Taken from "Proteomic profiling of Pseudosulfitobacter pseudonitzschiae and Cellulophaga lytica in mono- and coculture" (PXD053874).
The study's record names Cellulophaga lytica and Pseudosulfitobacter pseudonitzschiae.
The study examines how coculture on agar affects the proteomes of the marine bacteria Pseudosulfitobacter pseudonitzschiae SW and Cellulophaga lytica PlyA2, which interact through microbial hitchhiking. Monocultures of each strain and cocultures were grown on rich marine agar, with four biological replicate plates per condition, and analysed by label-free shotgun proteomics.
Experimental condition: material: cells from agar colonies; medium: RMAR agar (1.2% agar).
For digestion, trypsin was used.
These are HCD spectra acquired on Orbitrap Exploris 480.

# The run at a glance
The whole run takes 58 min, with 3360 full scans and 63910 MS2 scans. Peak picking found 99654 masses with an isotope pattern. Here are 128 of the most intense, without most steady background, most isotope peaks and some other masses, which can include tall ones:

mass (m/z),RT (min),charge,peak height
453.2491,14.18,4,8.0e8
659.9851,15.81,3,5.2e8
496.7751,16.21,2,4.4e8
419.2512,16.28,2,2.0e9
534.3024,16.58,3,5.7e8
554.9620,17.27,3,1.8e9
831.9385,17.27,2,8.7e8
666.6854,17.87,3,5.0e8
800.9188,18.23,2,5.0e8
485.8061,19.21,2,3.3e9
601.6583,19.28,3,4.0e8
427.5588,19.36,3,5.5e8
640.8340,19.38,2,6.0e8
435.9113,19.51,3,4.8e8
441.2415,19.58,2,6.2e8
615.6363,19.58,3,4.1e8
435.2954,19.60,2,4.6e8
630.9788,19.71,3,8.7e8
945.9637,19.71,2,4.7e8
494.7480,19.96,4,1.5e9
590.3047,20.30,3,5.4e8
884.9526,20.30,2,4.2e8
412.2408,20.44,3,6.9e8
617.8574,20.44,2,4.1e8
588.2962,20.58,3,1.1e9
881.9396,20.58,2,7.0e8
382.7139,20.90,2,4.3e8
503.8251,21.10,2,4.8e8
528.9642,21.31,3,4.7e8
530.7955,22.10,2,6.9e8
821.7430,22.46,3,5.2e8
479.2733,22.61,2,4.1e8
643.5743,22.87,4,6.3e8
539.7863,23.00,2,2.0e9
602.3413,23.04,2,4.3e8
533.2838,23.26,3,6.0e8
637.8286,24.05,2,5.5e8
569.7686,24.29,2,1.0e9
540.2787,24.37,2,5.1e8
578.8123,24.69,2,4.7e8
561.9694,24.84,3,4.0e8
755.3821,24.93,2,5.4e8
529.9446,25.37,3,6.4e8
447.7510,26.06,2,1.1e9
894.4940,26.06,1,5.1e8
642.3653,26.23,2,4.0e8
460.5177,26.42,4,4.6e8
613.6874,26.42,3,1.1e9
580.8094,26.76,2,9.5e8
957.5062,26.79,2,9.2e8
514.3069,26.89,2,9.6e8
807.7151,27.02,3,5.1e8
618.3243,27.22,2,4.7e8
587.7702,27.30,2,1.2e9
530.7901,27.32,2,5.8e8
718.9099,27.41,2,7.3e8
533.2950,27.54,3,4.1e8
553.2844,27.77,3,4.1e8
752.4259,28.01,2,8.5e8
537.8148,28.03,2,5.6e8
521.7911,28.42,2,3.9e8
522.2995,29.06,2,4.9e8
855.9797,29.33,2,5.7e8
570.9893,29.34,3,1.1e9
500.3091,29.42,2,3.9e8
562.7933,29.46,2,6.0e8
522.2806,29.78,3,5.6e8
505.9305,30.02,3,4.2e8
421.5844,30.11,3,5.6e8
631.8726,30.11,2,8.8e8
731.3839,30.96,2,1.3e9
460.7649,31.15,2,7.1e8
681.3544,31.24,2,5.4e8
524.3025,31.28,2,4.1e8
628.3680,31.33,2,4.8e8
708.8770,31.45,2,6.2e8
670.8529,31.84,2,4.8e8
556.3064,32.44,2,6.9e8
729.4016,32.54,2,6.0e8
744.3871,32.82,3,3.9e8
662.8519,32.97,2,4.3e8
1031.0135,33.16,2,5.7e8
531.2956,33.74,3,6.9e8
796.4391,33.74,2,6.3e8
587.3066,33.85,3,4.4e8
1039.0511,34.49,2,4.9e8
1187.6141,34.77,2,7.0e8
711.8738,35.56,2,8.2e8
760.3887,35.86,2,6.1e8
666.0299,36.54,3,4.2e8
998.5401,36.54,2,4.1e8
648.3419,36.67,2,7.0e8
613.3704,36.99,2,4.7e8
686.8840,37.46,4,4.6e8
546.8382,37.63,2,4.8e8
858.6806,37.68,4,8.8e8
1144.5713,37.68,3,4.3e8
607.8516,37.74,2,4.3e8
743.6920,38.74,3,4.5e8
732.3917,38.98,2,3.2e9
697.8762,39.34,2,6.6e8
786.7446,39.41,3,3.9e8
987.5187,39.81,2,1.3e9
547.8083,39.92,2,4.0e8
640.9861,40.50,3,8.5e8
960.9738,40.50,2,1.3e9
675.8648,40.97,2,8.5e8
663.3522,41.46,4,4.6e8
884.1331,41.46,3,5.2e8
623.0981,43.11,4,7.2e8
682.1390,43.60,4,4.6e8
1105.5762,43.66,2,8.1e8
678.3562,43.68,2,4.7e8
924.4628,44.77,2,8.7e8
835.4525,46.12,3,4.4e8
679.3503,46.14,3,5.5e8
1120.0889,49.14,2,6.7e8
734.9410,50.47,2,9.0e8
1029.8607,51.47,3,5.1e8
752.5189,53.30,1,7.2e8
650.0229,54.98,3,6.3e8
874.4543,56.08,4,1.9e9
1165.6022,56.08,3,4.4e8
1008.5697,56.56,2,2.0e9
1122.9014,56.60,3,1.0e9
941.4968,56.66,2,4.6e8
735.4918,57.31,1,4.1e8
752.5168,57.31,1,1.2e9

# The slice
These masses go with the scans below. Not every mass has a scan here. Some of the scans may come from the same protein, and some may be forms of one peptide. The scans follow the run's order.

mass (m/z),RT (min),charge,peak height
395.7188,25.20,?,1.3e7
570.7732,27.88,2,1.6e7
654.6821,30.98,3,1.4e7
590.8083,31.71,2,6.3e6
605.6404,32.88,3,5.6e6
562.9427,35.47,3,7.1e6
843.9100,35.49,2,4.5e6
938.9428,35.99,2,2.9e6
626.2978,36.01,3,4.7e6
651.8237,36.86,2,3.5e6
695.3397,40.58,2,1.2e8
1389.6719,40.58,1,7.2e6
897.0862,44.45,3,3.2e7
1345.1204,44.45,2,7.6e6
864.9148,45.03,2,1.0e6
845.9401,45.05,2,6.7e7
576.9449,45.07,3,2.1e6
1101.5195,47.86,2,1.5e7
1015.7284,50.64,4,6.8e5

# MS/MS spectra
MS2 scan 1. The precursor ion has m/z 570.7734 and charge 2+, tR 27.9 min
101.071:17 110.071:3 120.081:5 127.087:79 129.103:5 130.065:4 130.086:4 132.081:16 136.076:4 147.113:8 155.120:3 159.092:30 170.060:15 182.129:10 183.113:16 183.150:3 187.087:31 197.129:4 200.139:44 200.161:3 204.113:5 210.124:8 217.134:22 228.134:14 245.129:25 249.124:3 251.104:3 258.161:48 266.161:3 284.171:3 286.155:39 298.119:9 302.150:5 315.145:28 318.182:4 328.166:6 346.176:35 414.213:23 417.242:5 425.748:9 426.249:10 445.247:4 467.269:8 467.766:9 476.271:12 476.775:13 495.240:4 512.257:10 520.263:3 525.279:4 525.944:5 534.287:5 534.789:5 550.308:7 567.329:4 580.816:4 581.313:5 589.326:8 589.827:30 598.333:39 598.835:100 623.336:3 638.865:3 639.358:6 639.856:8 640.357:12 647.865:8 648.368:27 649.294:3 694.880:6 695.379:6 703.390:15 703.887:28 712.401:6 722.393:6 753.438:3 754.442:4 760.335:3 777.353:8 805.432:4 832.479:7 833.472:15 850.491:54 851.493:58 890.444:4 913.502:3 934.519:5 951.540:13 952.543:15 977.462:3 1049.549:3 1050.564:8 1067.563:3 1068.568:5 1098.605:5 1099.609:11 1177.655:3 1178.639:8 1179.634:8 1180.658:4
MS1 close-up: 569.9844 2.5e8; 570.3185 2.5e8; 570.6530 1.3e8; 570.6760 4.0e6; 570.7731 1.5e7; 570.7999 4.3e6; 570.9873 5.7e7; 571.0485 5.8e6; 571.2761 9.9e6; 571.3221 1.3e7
Assignment: YSIQECIER - 0.70
From: DNA-directed RNA polymerase subunit beta (rpoB, F0RA30), if the peptide is right
Ion assignments: 101.071: Q immonium, 136.076: Y immonium, 251.104: b2, 286.155: y2-H2O, 346.176: b3-H2O, 417.242: y3, 520.263: y4, 649.294: y5, 760.335: y6-NH3, 777.353: y6, 890.444: y7, 977.462: y8

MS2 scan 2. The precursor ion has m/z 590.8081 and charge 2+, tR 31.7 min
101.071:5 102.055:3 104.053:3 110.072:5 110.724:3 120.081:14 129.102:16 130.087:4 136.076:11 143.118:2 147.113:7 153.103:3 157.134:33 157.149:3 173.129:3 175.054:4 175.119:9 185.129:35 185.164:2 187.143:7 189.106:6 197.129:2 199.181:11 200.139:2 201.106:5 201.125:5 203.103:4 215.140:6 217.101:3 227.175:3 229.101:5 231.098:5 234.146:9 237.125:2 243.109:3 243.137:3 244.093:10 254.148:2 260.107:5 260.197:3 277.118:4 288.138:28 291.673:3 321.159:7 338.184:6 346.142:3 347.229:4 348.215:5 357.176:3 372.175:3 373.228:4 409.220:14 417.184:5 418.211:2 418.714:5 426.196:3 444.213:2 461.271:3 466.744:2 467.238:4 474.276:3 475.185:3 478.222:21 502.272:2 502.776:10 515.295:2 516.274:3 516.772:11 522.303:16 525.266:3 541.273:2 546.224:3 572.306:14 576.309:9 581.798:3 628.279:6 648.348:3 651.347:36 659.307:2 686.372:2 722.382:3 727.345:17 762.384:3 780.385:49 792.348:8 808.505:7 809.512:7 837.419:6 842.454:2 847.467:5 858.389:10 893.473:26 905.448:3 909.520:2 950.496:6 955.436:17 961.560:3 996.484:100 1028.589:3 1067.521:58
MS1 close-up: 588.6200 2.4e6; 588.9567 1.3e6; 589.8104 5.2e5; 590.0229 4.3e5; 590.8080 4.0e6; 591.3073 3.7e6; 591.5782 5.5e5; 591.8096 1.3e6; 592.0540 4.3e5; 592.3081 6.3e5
Assignment: VPFDALEAYR - 0.80
From: NADH:ubiquinone oxidoreductase intermediate-associated protein 30 domain-containing protein (SUH3_14410, A0A073JFR9, Pseudosulfitobacter pseudonitzschiae), if the peptide is right
Ion assignments: 102.055: E immonium, 120.081: F immonium, 136.076: Y immonium, 175.119: y1, 197.129: b2, 321.159: y2-NH3, 338.184: y2, 409.220: y3, 541.273: y9++, 581.798: precursor-H2O++, 651.347: y5, 722.382: y6, 837.419: y7

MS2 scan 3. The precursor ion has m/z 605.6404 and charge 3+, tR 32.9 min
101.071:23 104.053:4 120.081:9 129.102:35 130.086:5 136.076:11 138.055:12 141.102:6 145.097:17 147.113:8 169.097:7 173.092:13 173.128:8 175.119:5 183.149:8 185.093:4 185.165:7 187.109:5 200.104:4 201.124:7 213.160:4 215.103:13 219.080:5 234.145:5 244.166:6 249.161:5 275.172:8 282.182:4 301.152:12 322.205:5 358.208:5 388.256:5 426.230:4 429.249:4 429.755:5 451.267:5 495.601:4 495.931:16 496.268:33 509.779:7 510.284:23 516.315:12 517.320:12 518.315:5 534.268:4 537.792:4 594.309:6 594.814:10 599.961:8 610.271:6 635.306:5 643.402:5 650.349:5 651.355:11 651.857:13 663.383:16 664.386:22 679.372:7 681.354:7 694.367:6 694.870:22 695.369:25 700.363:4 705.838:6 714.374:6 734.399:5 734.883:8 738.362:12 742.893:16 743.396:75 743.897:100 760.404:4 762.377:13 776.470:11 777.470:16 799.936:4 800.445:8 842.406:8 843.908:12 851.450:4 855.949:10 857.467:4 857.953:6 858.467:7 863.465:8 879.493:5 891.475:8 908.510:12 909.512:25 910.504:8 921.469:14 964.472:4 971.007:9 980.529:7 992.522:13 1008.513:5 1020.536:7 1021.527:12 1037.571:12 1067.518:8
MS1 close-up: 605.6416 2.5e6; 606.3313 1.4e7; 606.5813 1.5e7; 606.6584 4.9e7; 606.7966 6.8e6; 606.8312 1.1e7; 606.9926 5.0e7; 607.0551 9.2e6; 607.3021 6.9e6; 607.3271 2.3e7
Assignment: KYLDDISEIKNMMSK - 0.90
From: Brp/Blh family beta-carotene 15,15'-monooxygenase (Celly_2265, F0RG94)
Ion assignments: 104.053: M immonium, 129.102: y1-H2O, 130.086: y1-NH3, 136.076: Y immonium, 147.113: y1, 234.145: y2, 426.230: y7++, 534.268: y9++, 594.814: b10-NH3++, 599.961: precursor-NH3+++, 610.271: y5, 635.306: b5, 705.838: y12++, 738.362: y6, 762.377: y13++, 843.908: y14++, 851.450: y7, 964.472: b8, 1067.518: y9
Apparently also in the isolation window: TAQMLFGAIGAK, 2+, precursor 604.33. Ions: 173.092: b2, 275.172: y3, 301.152: b3, 388.256: y4, 516.315: y6, 663.383: y7, 776.470: y8

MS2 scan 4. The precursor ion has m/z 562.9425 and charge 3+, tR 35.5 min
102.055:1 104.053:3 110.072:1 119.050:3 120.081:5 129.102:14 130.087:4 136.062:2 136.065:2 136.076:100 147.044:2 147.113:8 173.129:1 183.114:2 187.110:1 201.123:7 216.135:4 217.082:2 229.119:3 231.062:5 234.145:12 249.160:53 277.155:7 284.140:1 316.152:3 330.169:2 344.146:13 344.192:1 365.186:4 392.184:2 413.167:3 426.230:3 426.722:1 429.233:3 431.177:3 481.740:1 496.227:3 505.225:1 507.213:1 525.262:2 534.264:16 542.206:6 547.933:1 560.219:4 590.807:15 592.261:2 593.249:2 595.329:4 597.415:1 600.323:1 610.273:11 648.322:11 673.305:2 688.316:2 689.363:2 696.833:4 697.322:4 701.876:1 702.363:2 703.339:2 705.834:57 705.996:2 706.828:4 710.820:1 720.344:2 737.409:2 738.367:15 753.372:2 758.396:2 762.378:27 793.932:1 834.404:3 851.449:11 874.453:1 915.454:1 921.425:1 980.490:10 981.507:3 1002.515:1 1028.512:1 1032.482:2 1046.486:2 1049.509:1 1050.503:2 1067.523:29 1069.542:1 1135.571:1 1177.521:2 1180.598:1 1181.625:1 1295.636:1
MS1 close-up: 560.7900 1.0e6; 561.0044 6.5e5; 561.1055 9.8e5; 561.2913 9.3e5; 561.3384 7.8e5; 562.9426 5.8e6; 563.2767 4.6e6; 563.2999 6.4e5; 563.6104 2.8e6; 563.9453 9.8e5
Relative to scan 3, the neutral mass is about 128.09 Da lighter. Recurring here: scan 3's y5, y6, y7, y7++, y9, y9++, y12++ and y13++. Shifted by that mass: that scan's b5 to 507.213 (b4 here).
Assignment: YLDDISEIKNMMSK - 0.99
From: Brp/Blh family beta-carotene 15,15'-monooxygenase (Celly_2265, F0RG94)
Ion assignments: 102.055: E immonium, 104.053: M immonium, 129.102: y1-H2O, 130.087: y1-NH3, 136.076: Y immonium, 147.113: y1, 173.129: IS-CO internal, 183.114: IS-H2O internal, 201.123: IS internal, 216.135: y2-H2O, 217.082: SE internal, 229.119: LD internal, 231.062: DD internal, 234.145: y2, 249.160: a2, 277.155: b2, 316.152: DIS internal, 330.169: ISE internal, 344.146: LDD internal, 365.186: y3, 392.184: b3, 426.230: y7++, 431.177: DDIS internal, 481.740: y8-H2O++, 496.227: y4, 505.225: KNMM internal, 507.213: b4, 525.262: y9-H2O++, 534.264: y9++, 590.807: y10++, 592.261: y5-H2O, 593.249: y5-NH3, 610.273: y5, 648.322: y11++, 696.833: y12-H2O++, 697.322: y12-NH3++, 705.834: y12++, 738.367: y6, 753.372: y13-H2O++, 762.378: y13++, 851.449: y7, 980.490: y8, 1049.509: y9-H2O, 1050.503: y9-NH3, 1067.523: y9, 1180.598: y10, 1295.636: y11

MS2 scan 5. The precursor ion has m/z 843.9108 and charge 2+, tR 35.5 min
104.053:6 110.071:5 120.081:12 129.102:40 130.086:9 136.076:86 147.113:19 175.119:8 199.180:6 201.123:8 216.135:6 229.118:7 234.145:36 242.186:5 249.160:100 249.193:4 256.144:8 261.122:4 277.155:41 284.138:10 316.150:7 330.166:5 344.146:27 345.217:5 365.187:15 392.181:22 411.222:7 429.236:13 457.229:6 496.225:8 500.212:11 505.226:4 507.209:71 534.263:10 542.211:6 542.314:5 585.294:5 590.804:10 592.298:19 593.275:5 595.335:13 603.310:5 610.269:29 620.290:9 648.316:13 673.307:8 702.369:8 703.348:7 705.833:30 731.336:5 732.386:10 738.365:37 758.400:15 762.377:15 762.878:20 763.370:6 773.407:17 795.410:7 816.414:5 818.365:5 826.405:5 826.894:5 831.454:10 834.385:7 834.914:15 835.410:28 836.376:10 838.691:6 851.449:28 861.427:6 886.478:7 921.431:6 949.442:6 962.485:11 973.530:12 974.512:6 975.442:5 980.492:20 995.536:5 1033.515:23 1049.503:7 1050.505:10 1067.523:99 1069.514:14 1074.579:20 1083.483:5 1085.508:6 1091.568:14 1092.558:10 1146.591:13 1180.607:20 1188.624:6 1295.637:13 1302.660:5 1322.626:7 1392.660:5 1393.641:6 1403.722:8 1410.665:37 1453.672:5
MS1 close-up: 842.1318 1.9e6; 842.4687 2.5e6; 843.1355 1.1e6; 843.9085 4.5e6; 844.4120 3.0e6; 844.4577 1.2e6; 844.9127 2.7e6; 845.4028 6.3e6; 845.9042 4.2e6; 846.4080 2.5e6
The same neutral mass as scan 4, in a different charge state and at about the same time. Shared peaks include scan 4's y9, y9++, y10, y10++, y11, y11++, y12++ and y13++.
Assignment: YLDDISEIKNMMSK - 0.99
From: Brp/Blh family beta-carotene 15,15'-monooxygenase (Celly_2265, F0RG94)
Ion assignments: 104.053: M immonium, 129.102: y1-H2O, 130.086: y1-NH3, 136.076: Y immonium, 147.113: y1, 201.123: IS internal, 216.135: y2-H2O, 229.118: LD internal, 234.145: y2, 242.186: IK internal, 249.160: a2, 277.155: b2, 316.150: DIS internal, 330.166: ISE internal, 344.146: LDD internal, 365.187: y3, 392.181: b3, 457.229: LDDI internal, 496.225: y4, 505.226: KNMM internal, 507.209: b4, 534.263: y9++, 590.804: y10++, 592.298: a5, 610.269: y5, 620.290: b5, 648.316: y11++, 705.833: y12++, 738.365: y6, 762.377: y13++, 762.878: y13++ iso1, 818.365: b7-H2O, 836.376: b7, 851.449: y7, 949.442: b8, 962.485: y8-H2O, 980.492: y8, 1049.503: y9-H2O, 1050.505: y9-NH3, 1067.523: y9, 1180.607: y10, 1295.637: y11, 1322.626: b11, 1392.660: y12-H2O, 1393.641: y12-NH3, 1410.665: y12, 1453.672: b12

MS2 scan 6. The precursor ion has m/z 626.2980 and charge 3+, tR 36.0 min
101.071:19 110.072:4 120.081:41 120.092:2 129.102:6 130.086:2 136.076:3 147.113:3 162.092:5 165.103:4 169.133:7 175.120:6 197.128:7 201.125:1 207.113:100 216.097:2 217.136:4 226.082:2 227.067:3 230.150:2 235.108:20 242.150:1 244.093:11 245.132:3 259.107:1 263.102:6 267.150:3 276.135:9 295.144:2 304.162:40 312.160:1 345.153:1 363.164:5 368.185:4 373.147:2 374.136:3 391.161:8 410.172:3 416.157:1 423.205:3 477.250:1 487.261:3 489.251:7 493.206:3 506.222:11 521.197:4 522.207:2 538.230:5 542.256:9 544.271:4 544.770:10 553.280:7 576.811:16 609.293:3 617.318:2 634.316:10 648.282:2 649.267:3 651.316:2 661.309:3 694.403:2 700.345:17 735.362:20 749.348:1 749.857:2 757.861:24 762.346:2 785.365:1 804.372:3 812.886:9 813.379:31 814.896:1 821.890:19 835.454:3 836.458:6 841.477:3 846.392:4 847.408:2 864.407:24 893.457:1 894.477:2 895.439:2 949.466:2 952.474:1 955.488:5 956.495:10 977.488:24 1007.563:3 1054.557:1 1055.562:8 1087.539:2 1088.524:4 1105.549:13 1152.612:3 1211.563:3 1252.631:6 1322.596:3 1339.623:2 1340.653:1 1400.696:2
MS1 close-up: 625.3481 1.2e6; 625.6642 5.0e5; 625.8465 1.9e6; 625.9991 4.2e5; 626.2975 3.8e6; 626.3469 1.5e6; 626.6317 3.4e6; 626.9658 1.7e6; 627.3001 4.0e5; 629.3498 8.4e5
Assignment: SFQDFFQLETKSDER - 0.99
From: DNA-directed RNA polymerase subunit beta (rpoB, F0RA30)
Ion assignments: 101.071: Q immonium, 120.081: F immonium, 175.120: y1, 207.113: a2, 216.097: QD-CO internal, 230.150: TK internal, 235.108: b2, 242.150: QL internal, 244.093: QD internal, 263.102: DF internal, 267.150: FF-CO internal, 276.135: FQ internal, 295.144: FF internal, 304.162: y2, 345.153: b3-H2O, 363.164: b3, 368.185: y6++, 391.161: FQD internal, 410.172: DFF internal, 423.205: FFQ internal, 489.251: y8++, 506.222: y4, 538.230: FQDF internal, 544.271: y9-H2O++, 544.770: y9-NH3++, 553.280: y9++, 634.316: y5, 700.345: y11++, 735.362: y6, 749.348: y12-NH3++, 749.857: y12-NH3++ iso1, 757.861: y12++, 812.886: y13-H2O++, 813.379: y13-NH3++, 821.890: y13++, 846.392: y7-H2O, 864.407: y7, 977.488: y8, 1087.539: y9-H2O, 1088.524: y9-NH3, 1105.549: y9, 1252.631: y10

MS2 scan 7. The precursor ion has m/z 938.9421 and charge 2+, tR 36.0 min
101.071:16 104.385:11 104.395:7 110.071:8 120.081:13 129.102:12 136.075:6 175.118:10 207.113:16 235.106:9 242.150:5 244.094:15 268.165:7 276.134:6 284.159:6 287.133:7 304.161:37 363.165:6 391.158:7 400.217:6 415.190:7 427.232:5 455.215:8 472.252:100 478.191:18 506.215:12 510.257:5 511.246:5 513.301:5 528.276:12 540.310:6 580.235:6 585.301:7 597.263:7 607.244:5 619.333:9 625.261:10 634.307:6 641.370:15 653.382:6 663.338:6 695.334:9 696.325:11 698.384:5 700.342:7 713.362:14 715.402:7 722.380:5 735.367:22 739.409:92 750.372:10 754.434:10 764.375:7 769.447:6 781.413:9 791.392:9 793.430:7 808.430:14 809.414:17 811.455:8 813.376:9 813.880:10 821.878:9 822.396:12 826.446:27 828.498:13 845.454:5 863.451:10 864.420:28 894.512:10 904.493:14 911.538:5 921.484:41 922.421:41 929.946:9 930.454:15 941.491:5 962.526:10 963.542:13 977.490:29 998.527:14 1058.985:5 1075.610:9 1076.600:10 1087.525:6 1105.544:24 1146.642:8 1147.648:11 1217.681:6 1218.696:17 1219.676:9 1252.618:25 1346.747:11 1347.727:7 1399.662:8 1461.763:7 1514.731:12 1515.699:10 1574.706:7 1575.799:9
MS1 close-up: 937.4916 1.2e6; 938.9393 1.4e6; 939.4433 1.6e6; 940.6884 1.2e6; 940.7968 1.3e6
Same neutral mass as scan 6, in a different charge state and at about the same time. Shared peaks include scan 6's y5, y6, y7, y8, y9, y10, y11++ and y13++.
Assignment: SFQDFFQLETKSDER - 0.99
From: DNA-directed RNA polymerase subunit beta (rpoB, F0RA30)
Ion assignments: 101.071: Q immonium, 120.081: F immonium, 175.118: y1, 207.113: a2, 235.106: b2, 287.133: y2-NH3, 304.161: y2, 363.165: b3, 391.158: FQD internal, 478.191: b4, 506.215: y4, 597.263: a5, 607.244: b5-H2O, 625.261: b5, 634.307: y5, 700.342: y11++, 735.367: y6, 813.376: y13-NH3++, 813.880: y13-NH3++ iso1, 821.878: y13++, 864.420: y7, 929.946: precursor-H2O++, 930.454: precursor-H2O++ iso1, 977.490: y8, 1087.525: y9-H2O, 1105.544: y9, 1252.618: y10, 1399.662: y11, 1514.731: y12

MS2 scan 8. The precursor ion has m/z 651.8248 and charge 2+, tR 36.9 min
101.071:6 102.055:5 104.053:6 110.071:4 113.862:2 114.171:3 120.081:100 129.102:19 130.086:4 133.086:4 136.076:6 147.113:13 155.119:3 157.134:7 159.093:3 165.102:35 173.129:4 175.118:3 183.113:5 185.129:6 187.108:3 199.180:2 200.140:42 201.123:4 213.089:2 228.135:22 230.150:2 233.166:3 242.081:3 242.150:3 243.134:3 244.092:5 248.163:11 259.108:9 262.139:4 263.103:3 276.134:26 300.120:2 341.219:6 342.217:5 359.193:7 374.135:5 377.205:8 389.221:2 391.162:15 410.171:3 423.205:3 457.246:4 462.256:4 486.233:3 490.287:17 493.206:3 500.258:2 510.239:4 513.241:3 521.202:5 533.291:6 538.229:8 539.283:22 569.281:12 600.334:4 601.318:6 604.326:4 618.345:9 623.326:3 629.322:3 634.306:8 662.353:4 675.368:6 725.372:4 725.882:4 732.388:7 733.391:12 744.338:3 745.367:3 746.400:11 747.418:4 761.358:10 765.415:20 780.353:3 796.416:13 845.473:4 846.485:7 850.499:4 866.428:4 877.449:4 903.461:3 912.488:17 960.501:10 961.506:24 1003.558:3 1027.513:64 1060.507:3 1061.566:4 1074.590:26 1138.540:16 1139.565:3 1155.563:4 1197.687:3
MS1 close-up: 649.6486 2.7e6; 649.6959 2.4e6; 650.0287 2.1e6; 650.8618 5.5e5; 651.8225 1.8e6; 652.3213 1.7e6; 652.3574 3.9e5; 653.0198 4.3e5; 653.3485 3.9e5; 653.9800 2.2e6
Assignment: FQDFFQLETK - 0.99
From: DNA-directed RNA polymerase subunit beta (rpoB, F0RA30)
Ion assignments: 101.071: Q immonium, 102.055: E immonium, 120.081: F immonium, 129.102: y1-H2O, 130.086: y1-NH3, 147.113: y1, 230.150: y2-H2O, 242.150: QL internal, 243.134: LE internal, 244.092: QD internal, 248.163: y2, 259.108: b2-NH3, 263.103: DF internal, 276.134: b2, 359.193: y3-H2O, 374.135: b3-NH3, 377.205: y3, 389.221: FQL internal, 391.162: b3, 410.171: DFF internal, 423.205: FFQ internal, 490.287: y4, 510.239: a4, 521.202: b4-NH3, 538.229: b4, 569.281: y9-H2O++, 600.334: y5-H2O, 601.318: y5-NH3, 618.345: y5, 765.415: y6, 912.488: y7, 1027.513: y8, 1155.563: y9

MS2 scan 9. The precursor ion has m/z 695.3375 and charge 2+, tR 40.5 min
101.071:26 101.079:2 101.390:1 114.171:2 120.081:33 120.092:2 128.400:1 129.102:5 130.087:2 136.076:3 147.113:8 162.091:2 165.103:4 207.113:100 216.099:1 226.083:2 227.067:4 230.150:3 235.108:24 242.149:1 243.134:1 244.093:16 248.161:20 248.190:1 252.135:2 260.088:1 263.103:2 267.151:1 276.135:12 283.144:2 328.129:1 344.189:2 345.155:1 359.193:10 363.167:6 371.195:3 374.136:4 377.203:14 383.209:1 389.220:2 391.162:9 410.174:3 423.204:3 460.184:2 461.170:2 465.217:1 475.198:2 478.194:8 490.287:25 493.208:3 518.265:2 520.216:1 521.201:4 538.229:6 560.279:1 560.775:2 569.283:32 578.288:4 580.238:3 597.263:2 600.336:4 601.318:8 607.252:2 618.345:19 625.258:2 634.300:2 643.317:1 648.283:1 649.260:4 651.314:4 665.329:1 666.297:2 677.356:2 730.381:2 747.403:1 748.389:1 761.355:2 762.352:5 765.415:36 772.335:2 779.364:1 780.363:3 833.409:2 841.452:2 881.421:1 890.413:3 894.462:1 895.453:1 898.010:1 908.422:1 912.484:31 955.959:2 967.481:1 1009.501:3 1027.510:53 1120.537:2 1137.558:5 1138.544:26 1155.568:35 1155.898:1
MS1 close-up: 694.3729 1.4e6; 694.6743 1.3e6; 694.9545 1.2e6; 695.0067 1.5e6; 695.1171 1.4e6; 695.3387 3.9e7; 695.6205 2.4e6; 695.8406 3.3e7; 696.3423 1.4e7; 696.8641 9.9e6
Relative to scan 8, the neutral mass is about 87.03 Da heavier. Shared peaks include scan 8's y2, y3, y4, y5, y6, y7, y8 and y9. Shifted by that mass: that scan's b2 to 363.167 (b3 here), b3 to 478.194 (b4 here), b4 to 625.258 (b5 here).
Assignment: SFQDFFQLETK - 0.99
From: DNA-directed RNA polymerase subunit beta (rpoB, F0RA30)
Ion assignments: 101.071: Q immonium, 120.081: F immonium, 129.102: y1-H2O, 130.087: y1-NH3, 147.113: y1, 207.113: a2, 216.099: QD-CO internal, 230.150: y2-H2O, 235.108: b2, 242.149: QL internal, 243.134: LE internal, 244.093: QD internal, 248.161: y2, 263.103: DF internal, 276.135: FQ internal, 345.155: b3-H2O, 359.193: y3-H2O, 363.167: b3, 371.195: QLE internal, 377.203: y3, 383.209: y6++, 389.220: FQL internal, 391.162: FQD internal, 410.174: DFF internal, 423.204: FFQ internal, 460.184: b4-H2O, 461.170: b4-NH3, 478.194: b4, 490.287: y4, 518.265: FQLE internal, 538.229: FQDF internal, 569.283: y9-H2O++, 578.288: y9++, 597.263: a5, 600.336: y5-H2O, 601.318: y5-NH3, 607.252: b5-H2O, 618.345: y5, 625.258: b5, 747.403: y6-H2O, 748.389: y6-NH3, 765.415: y6, 772.335: b6, 895.453: y7-NH3, 912.484: y7, 1009.501: y8-H2O, 1027.510: y8, 1137.558: y9-H2O, 1138.544: y9-NH3, 1155.568: y9

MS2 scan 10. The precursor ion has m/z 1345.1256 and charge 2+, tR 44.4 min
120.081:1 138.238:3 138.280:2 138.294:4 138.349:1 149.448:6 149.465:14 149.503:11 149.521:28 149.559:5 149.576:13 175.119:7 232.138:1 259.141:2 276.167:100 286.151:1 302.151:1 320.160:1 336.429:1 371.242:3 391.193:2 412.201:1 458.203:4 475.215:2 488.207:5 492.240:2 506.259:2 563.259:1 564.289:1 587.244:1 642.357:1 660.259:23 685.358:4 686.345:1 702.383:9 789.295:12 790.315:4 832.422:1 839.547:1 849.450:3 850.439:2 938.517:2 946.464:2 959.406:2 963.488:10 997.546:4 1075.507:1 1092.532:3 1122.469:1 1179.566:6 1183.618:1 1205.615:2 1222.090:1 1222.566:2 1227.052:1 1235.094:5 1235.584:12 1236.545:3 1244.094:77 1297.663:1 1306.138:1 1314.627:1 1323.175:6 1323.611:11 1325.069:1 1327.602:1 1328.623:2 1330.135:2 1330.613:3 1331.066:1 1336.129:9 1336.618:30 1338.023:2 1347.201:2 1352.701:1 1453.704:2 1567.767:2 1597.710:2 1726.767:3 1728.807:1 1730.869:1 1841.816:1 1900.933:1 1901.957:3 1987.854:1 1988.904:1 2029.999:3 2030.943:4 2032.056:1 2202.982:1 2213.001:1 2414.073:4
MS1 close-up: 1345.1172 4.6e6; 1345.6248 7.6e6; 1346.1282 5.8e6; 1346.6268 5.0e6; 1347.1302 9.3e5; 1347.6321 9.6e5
Assignment: SDERGDEGLYNTFLENFPITDTR - 0.99
From: DNA-directed RNA polymerase subunit beta (rpoB, F0RA30)
Ion assignments: 120.081: F immonium, 175.119: y1, 259.141: y2-NH3, 276.167: y2, 286.151: ER internal, 391.193: y3, 458.203: DERG internal, 475.215: y4-NH3, 488.207: b4, 492.240: y4, 660.259: b6, 685.358: y6-NH3, 702.383: y6, 789.295: b7, 832.422: y7-NH3, 849.450: y7, 946.464: y8-NH3, 959.406: b9, 963.488: y8, 1075.507: y9-NH3, 1092.532: y9, 1122.469: b10, 1179.566: y20++, 1205.615: y10, 1235.094: y21-H2O++, 1235.584: y21-NH3++, 1244.094: y21++, 1336.129: precursor-H2O++, 1336.618: precursor-NH3++, 1352.701: y11, 1453.704: y12, 1567.767: y13, 1597.710: b14, 1726.767: b15, 1730.869: y14, 1900.933: y16, 1987.854: b17, 2029.999: y17, 2414.073: b21

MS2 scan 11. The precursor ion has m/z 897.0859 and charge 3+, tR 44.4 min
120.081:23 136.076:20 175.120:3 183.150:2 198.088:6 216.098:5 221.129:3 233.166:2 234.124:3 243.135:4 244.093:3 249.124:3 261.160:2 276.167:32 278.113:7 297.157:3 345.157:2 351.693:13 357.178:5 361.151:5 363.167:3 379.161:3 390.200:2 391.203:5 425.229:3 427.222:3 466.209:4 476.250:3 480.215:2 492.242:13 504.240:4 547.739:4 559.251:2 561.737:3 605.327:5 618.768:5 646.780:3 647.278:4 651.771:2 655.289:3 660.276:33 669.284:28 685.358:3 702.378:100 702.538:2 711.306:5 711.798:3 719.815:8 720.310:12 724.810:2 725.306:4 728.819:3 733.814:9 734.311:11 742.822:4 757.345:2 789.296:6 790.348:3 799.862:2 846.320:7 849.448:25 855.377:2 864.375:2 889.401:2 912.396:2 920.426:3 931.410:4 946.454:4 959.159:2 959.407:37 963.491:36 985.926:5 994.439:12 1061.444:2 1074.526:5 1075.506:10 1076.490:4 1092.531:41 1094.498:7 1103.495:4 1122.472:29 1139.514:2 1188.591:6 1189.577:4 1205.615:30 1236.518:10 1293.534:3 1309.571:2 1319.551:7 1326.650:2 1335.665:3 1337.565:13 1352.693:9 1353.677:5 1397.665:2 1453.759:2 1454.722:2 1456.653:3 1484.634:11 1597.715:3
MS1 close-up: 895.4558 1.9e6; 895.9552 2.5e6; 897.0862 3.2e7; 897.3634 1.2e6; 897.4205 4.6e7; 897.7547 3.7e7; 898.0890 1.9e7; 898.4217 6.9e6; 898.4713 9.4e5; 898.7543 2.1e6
The same neutral mass as scan 10, in a different charge state and at about the same time. Shared peaks include that scan's y2, y4, y6, y7, y8, y9, y10 and y11.
Assignment: SDERGDEGLYNTFLENFPITDTR - 0.99
From: DNA-directed RNA polymerase subunit beta (rpoB, F0RA30)
Ion assignments: 120.081: F immonium, 136.076: Y immonium, 175.120: y1, 198.088: NT-H2O internal, 216.098: NT internal, 221.129: TF-CO internal, 233.166: FL-CO internal, 243.135: LE internal, 244.093: EN internal, 249.124: TF internal, 261.160: FL internal, 276.167: y2, 278.113: YN internal, 345.157: NTF-H2O internal, 351.693: y6++, 357.178: LEN internal, 361.151: YNT-H2O internal, 363.167: NTF internal, 379.161: YNT internal, 390.200: FLE internal, 425.229: y7++, 427.222: PITD internal, 476.250: NTFL internal, 492.242: y4, 561.737: b10++, 605.327: y5, 618.768: b11++, 660.276: b12-H2O++, 669.284: b12++, 685.358: y6-NH3, 702.378: y6, 733.814: b13-H2O++, 734.311: b13-NH3++, 742.822: b13++, 789.296: b7, 790.348: b14-H2O++, 846.320: b8, 849.448: y7, 855.377: b15-NH3++, 912.396: b16-NH3++, 931.410: a9, 946.454: y8-NH3, 959.407: b9, 963.491: y8, 985.926: b17-NH3++, 994.439: b17++, 1074.526: y9-H2O, 1075.506: y9-NH3, 1092.531: y9, 1122.472: b10, 1188.591: y10-NH3, 1205.615: y10, 1236.518: b11, 1309.571: a12, 1319.551: b12-H2O, 1335.665: y11-NH3, 1337.565: b12, 1352.693: y11, 1484.634: b13, 1597.715: b14

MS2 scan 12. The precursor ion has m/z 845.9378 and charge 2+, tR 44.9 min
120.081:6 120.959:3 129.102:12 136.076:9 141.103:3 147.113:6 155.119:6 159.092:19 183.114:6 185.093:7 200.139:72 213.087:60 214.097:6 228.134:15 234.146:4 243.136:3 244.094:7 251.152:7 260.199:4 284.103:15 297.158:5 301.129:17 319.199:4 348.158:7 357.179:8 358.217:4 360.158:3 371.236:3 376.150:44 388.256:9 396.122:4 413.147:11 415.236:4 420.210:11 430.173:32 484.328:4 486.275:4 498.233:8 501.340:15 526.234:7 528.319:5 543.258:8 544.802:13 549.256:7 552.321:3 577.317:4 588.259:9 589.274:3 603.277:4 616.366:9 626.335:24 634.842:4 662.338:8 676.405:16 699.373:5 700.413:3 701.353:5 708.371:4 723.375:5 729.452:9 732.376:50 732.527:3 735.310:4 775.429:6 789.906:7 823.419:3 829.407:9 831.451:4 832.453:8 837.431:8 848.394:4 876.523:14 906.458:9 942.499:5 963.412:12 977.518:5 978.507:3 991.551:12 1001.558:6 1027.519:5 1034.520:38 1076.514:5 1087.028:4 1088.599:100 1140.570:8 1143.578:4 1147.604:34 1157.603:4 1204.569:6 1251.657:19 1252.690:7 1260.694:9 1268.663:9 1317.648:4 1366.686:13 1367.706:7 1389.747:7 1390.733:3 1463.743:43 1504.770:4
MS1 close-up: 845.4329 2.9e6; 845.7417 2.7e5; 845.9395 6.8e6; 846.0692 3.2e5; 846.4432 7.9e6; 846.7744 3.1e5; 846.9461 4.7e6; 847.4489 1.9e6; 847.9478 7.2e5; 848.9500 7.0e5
Assignment: NIPDYPDFLDIQIK - 0.99
From: DNA-directed RNA polymerase subunit beta (rpoB, F0RA30)
Ion assignments: 120.081: F immonium, 129.102: y1-H2O, 136.076: Y immonium, 147.113: y1, 185.093: PD-CO internal, 200.139: a2, 213.087: PD internal, 228.134: b2, 260.199: y2, 357.179: DIQ internal, 360.158: PDF internal, 376.150: PDY internal, 388.256: y3, 501.340: y4, 544.802: y9++, 603.277: b5, 616.366: y5, 626.335: y10++, 701.353: PDFLDI internal, 723.375: y12-H2O++, 729.452: y6, 732.376: y12++, 837.431: precursor-NH3++, 876.523: y7, 991.551: y8, 1088.599: y9, 1251.657: y10, 1366.686: y11, 1463.743: y12
Apparently also in the isolation window: WNEILGAMILEGESK, 2+, precursor 845.43. Ions: 234.146: y2, 301.129: b2, 420.210: y4, 430.173: b3, 543.258: b4, 662.338: y6, 906.458: y8, 1034.520: y10, 1147.604: y11, 1260.694: y12

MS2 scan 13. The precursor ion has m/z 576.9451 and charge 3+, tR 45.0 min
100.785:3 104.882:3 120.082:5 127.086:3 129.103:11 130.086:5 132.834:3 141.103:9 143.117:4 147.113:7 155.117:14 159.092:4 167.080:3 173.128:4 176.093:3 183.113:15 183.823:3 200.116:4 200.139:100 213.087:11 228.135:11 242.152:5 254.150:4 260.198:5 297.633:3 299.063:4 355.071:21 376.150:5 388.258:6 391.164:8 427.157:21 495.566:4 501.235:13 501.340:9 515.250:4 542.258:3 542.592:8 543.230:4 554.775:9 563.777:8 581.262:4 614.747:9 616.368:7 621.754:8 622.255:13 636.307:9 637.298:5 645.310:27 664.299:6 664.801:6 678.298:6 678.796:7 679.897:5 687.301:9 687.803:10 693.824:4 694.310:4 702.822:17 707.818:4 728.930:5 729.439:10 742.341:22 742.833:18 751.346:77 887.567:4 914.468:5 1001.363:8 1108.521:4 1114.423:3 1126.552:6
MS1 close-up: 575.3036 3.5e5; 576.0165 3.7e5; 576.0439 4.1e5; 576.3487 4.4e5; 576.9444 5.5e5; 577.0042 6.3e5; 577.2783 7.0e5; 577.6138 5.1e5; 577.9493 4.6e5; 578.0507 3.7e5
Against scan 12, this peptide measures about 37.95 Da heavier. The peaks in common include that scan's b2, y1, y2, y3, y4 and y5. Shifted by that mass, divided by the ion's charge: scan 12's y9 to 1126.552, y9++ to 563.777, y10++ to 645.310, y12++ to 751.346.
Assignment: NIPDYPDFLDIQIK with a calcium ion in place of two protons (+37.947 Da) (unlocalised) - 0.90
From: DNA-directed RNA polymerase subunit beta (rpoB, F0RA30)
Ion assignments: 120.082: F immonium, 129.103: y1-H2O, 130.086: y1-NH3, 147.113: y1, 200.139: a2, 213.087: PD internal, 228.135: b2, 242.152: IQ internal, 260.198: y2, 376.150: PDY internal, 388.258: y3, 501.235: y12+++, 501.340: y4, 515.250: y8++, 554.775: y9-H2O++, 563.777: y9++, 616.368: y5, 636.307: y10-H2O++, 645.310: y10++, 693.824: y11-H2O++, 694.310: y11-NH3++, 702.822: y11++, 742.341: y12-H2O++, 742.833: y12-NH3++, 751.346: y12++, 1126.552: y9

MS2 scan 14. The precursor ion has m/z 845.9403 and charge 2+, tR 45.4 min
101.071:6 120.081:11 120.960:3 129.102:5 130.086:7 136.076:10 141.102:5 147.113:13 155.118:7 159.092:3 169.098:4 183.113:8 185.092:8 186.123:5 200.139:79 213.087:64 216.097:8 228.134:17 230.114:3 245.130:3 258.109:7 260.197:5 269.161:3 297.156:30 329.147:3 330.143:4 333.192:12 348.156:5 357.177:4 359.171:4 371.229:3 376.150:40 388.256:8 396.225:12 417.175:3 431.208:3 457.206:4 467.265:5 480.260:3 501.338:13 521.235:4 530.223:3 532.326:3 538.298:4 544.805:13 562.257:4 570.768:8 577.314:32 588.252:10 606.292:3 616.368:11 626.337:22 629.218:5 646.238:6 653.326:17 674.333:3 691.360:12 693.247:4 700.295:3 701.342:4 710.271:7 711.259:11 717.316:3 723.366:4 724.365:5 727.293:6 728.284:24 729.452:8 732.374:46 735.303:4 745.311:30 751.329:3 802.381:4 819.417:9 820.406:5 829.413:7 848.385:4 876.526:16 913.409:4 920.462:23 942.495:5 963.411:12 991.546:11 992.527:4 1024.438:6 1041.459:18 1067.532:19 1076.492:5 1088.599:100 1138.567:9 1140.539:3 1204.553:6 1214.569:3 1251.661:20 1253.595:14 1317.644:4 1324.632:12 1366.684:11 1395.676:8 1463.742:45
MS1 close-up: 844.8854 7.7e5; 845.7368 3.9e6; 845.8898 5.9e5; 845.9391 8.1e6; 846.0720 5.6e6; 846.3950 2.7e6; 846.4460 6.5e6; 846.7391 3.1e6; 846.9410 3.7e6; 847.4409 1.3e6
The same precursor as scan 12. Shared peaks include scan 12's y8, y9, y9++, y10, y10++, y11, y12 and y12++.
Assignment: NIPDYPDFLDIQIK - 0.99
From: DNA-directed RNA polymerase subunit beta (rpoB, F0RA30)
Ion assignments: 101.071: Q immonium, 120.081: F immonium, 129.102: y1-H2O, 130.086: y1-NH3, 136.076: Y immonium, 147.113: y1, 185.092: PD-CO internal, 200.139: a2, 213.087: PD internal, 228.134: b2, 260.197: y2, 357.177: DIQ internal, 371.229: y3-NH3, 376.150: PDY internal, 388.256: y3, 501.338: y4, 544.805: y9++, 616.368: y5, 626.337: y10++, 723.366: y12-H2O++, 729.452: y6, 732.374: y12++, 735.303: PDYPDF internal, 876.526: y7, 991.546: y8, 1088.599: y9, 1251.661: y10, 1366.684: y11, 1463.742: y12

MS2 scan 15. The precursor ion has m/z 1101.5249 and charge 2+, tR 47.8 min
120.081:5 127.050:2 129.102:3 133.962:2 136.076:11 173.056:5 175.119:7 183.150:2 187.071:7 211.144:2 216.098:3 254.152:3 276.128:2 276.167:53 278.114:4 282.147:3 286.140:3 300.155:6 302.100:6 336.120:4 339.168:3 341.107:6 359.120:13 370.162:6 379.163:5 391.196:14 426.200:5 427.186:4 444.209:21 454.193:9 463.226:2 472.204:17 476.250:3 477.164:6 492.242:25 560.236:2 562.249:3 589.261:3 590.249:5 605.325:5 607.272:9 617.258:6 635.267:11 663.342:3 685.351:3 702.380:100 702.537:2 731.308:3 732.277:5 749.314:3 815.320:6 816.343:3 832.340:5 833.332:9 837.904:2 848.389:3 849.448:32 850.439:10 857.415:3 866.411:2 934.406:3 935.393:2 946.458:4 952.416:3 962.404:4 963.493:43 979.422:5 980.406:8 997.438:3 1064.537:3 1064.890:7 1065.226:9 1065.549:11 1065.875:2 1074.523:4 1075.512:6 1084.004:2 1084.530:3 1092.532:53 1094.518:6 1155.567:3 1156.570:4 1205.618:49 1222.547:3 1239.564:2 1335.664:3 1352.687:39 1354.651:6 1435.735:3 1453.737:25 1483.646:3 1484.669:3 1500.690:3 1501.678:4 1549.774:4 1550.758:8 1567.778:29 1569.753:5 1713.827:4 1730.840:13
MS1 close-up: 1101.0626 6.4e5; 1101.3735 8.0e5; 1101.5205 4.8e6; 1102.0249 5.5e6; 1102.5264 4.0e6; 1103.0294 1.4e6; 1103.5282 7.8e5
Compared with scan 11, this peptide measures about 487.20 Da lighter. Recurring here: that scan's y4, y5, y6, y7, y8, y9, y10 and y11. Shifted by that mass: that scan's b7 to 302.100 (b3 here), b8 to 359.120 (b4 here), b9 to 472.204 (b5 here), b10 to 635.267 (b6 here), b11 to 749.314 (b7 here).
Assignment: GDEGLYNTFLENFPITDTR - 0.99
From: DNA-directed RNA polymerase subunit beta (rpoB, F0RA30)
Ion assignments: 120.081: F immonium, 136.076: Y immonium, 173.056: b2, 175.119: y1, 183.150: PI-CO internal, 187.071: EG internal, 211.144: PI internal, 216.098: NT internal, 276.167: y2, 278.114: YN internal, 282.147: EGL-H2O internal, 300.155: EGL internal, 302.100: b3, 341.107: b4-H2O, 359.120: b4, 379.163: YNT internal, 391.196: y3, 444.209: a5, 454.193: b5-H2O, 472.204: b5, 476.250: NTFL internal, 492.242: y4, 605.325: y5, 607.272: a6, 617.258: b6-H2O, 635.267: b6, 685.351: y6-NH3, 702.380: y6, 731.308: b7-H2O, 749.314: b7, 832.340: b8-H2O, 833.332: b8-NH3, 849.448: y7, 857.415: y14-NH3++, 946.458: y8-NH3, 963.493: y8, 979.422: b9-H2O, 980.406: b9-NH3, 997.438: b9, 1074.523: y9-H2O, 1075.512: y9-NH3, 1092.532: y9, 1205.618: y10, 1239.564: b11, 1335.664: y11-NH3, 1352.687: y11, 1435.735: y12-H2O, 1453.737: y12, 1483.646: b13-NH3, 1549.774: y13-H2O, 1550.758: y13-NH3, 1567.778: y13, 1713.827: y14-NH3, 1730.840: y14

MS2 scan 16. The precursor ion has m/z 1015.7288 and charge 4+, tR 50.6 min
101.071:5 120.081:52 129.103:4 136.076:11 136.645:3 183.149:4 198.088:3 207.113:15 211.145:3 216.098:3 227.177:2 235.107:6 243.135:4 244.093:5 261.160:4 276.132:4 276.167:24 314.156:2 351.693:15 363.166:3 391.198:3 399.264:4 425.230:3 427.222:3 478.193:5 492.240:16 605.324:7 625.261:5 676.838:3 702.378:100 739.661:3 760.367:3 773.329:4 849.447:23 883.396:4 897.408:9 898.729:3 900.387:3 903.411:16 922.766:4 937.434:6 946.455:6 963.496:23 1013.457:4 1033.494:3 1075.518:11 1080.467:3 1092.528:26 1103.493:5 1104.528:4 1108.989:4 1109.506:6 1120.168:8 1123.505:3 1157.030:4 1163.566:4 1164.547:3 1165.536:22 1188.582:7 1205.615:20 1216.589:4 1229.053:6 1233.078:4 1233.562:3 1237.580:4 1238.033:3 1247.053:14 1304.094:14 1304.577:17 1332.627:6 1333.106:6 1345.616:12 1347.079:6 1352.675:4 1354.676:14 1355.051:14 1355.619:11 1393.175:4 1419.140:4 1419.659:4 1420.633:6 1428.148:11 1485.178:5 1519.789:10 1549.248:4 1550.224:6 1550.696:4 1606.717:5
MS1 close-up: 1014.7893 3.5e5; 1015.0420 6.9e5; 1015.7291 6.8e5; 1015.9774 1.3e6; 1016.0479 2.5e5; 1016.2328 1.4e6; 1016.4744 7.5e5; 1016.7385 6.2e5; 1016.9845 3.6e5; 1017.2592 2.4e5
Relative to scan 10, the neutral mass is about 1370.65 Da heavier. The peaks in common include scan 10's y3, y4, y6, y7, y8, y9, y10 and y11.
Assignment: SFQDFFQLETKSDERGDEGLYNTFLENFPITDTR - 0.99
From: DNA-directed RNA polymerase subunit beta (rpoB, F0RA30)
Ion assignments: 101.071: Q immonium, 120.081: F immonium, 136.076: Y immonium, 183.149: PI-CO internal, 198.088: NT-H2O internal, 207.113: a2, 211.145: PI internal, 216.098: NT internal, 235.107: b2, 243.135: LE internal, 244.093: QD internal, 261.160: FL internal, 276.132: FQ internal, 276.167: y2, 351.693: y6++, 363.166: b3, 391.198: y3, 425.230: y7++, 427.222: PITD internal, 478.193: b4, 492.240: y4, 605.324: y5, 625.261: b5, 676.838: y11++, 702.378: y6, 739.661: b19+++, 849.447: y7, 900.387: b7, 903.411: b23+++, 946.455: y8-NH3, 963.496: y8, 1013.457: b8, 1075.518: y9-NH3, 1080.467: b18++, 1092.528: y9, 1108.989: b19++, 1120.168: b28+++, 1157.030: b20-NH3++, 1165.536: b20++, 1188.582: y10-NH3, 1205.615: y10, 1247.053: b21++, 1304.094: b22++, 1345.616: b23-H2O++, 1352.675: y11, 1419.140: b24-H2O++, 1428.148: b24++

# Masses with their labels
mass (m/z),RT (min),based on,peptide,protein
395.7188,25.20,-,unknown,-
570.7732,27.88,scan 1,YSIQECIER (uncertain),"rpoB, if the peptide is right"
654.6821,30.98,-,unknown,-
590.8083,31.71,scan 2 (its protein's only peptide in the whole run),VPFDALEAYR (uncertain),"NADH:ubiquinone oxidoreductase intermediate-associated protein 30 domain-containing protein (A0A073JFR9), if the peptide is right (rests on one peptide)"
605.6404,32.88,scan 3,KYLDDISEIKNMMSK,"Brp/Blh family beta-carotene 15,15'-monooxygenase (F0RG94)"
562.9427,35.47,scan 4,YLDDISEIKNMMSK,"Brp/Blh family beta-carotene 15,15'-monooxygenase (F0RG94)"
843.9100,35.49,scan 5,YLDDISEIKNMMSK,"Brp/Blh family beta-carotene 15,15'-monooxygenase (F0RG94)"
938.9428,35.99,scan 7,SFQDFFQLETKSDER,rpoB
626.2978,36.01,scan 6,SFQDFFQLETKSDER,rpoB
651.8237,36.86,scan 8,FQDFFQLETK,rpoB
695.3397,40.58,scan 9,SFQDFFQLETK,rpoB
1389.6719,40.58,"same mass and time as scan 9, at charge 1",SFQDFFQLETK,rpoB
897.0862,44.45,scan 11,SDERGDEGLYNTFLENFPITDTR,rpoB
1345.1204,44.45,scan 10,SDERGDEGLYNTFLENFPITDTR,rpoB
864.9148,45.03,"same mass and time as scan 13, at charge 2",NIPDYPDFLDIQIK + a calcium ion in place of two protons (+37.947 Da) (site open),rpoB
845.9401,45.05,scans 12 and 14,NIPDYPDFLDIQIK,rpoB
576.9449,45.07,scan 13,NIPDYPDFLDIQIK + a calcium ion in place of two protons (+37.947 Da) (site open),rpoB
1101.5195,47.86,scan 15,GDEGLYNTFLENFPITDTR,rpoB
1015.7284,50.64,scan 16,SFQDFFQLETKSDERGDEGLYNTFLENFPITDTR,rpoB

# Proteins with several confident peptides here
- Scans 3, 4 and 5: 2 peptides of Brp/Blh family beta-carotene 15,15'-monooxygenase (Celly_2265, F0RG94). These scans cover residues 5-19 of its 207 residues.
- Scans 6, 7, 8, 9, 10, 11, 12, 13, 14, 15 and 16: 7 peptides of DNA-directed RNA polymerase subunit beta (rpoB, F0RA30). These scans cover residues 16-63 of its 1269 residues. Scan 1 may belong here too.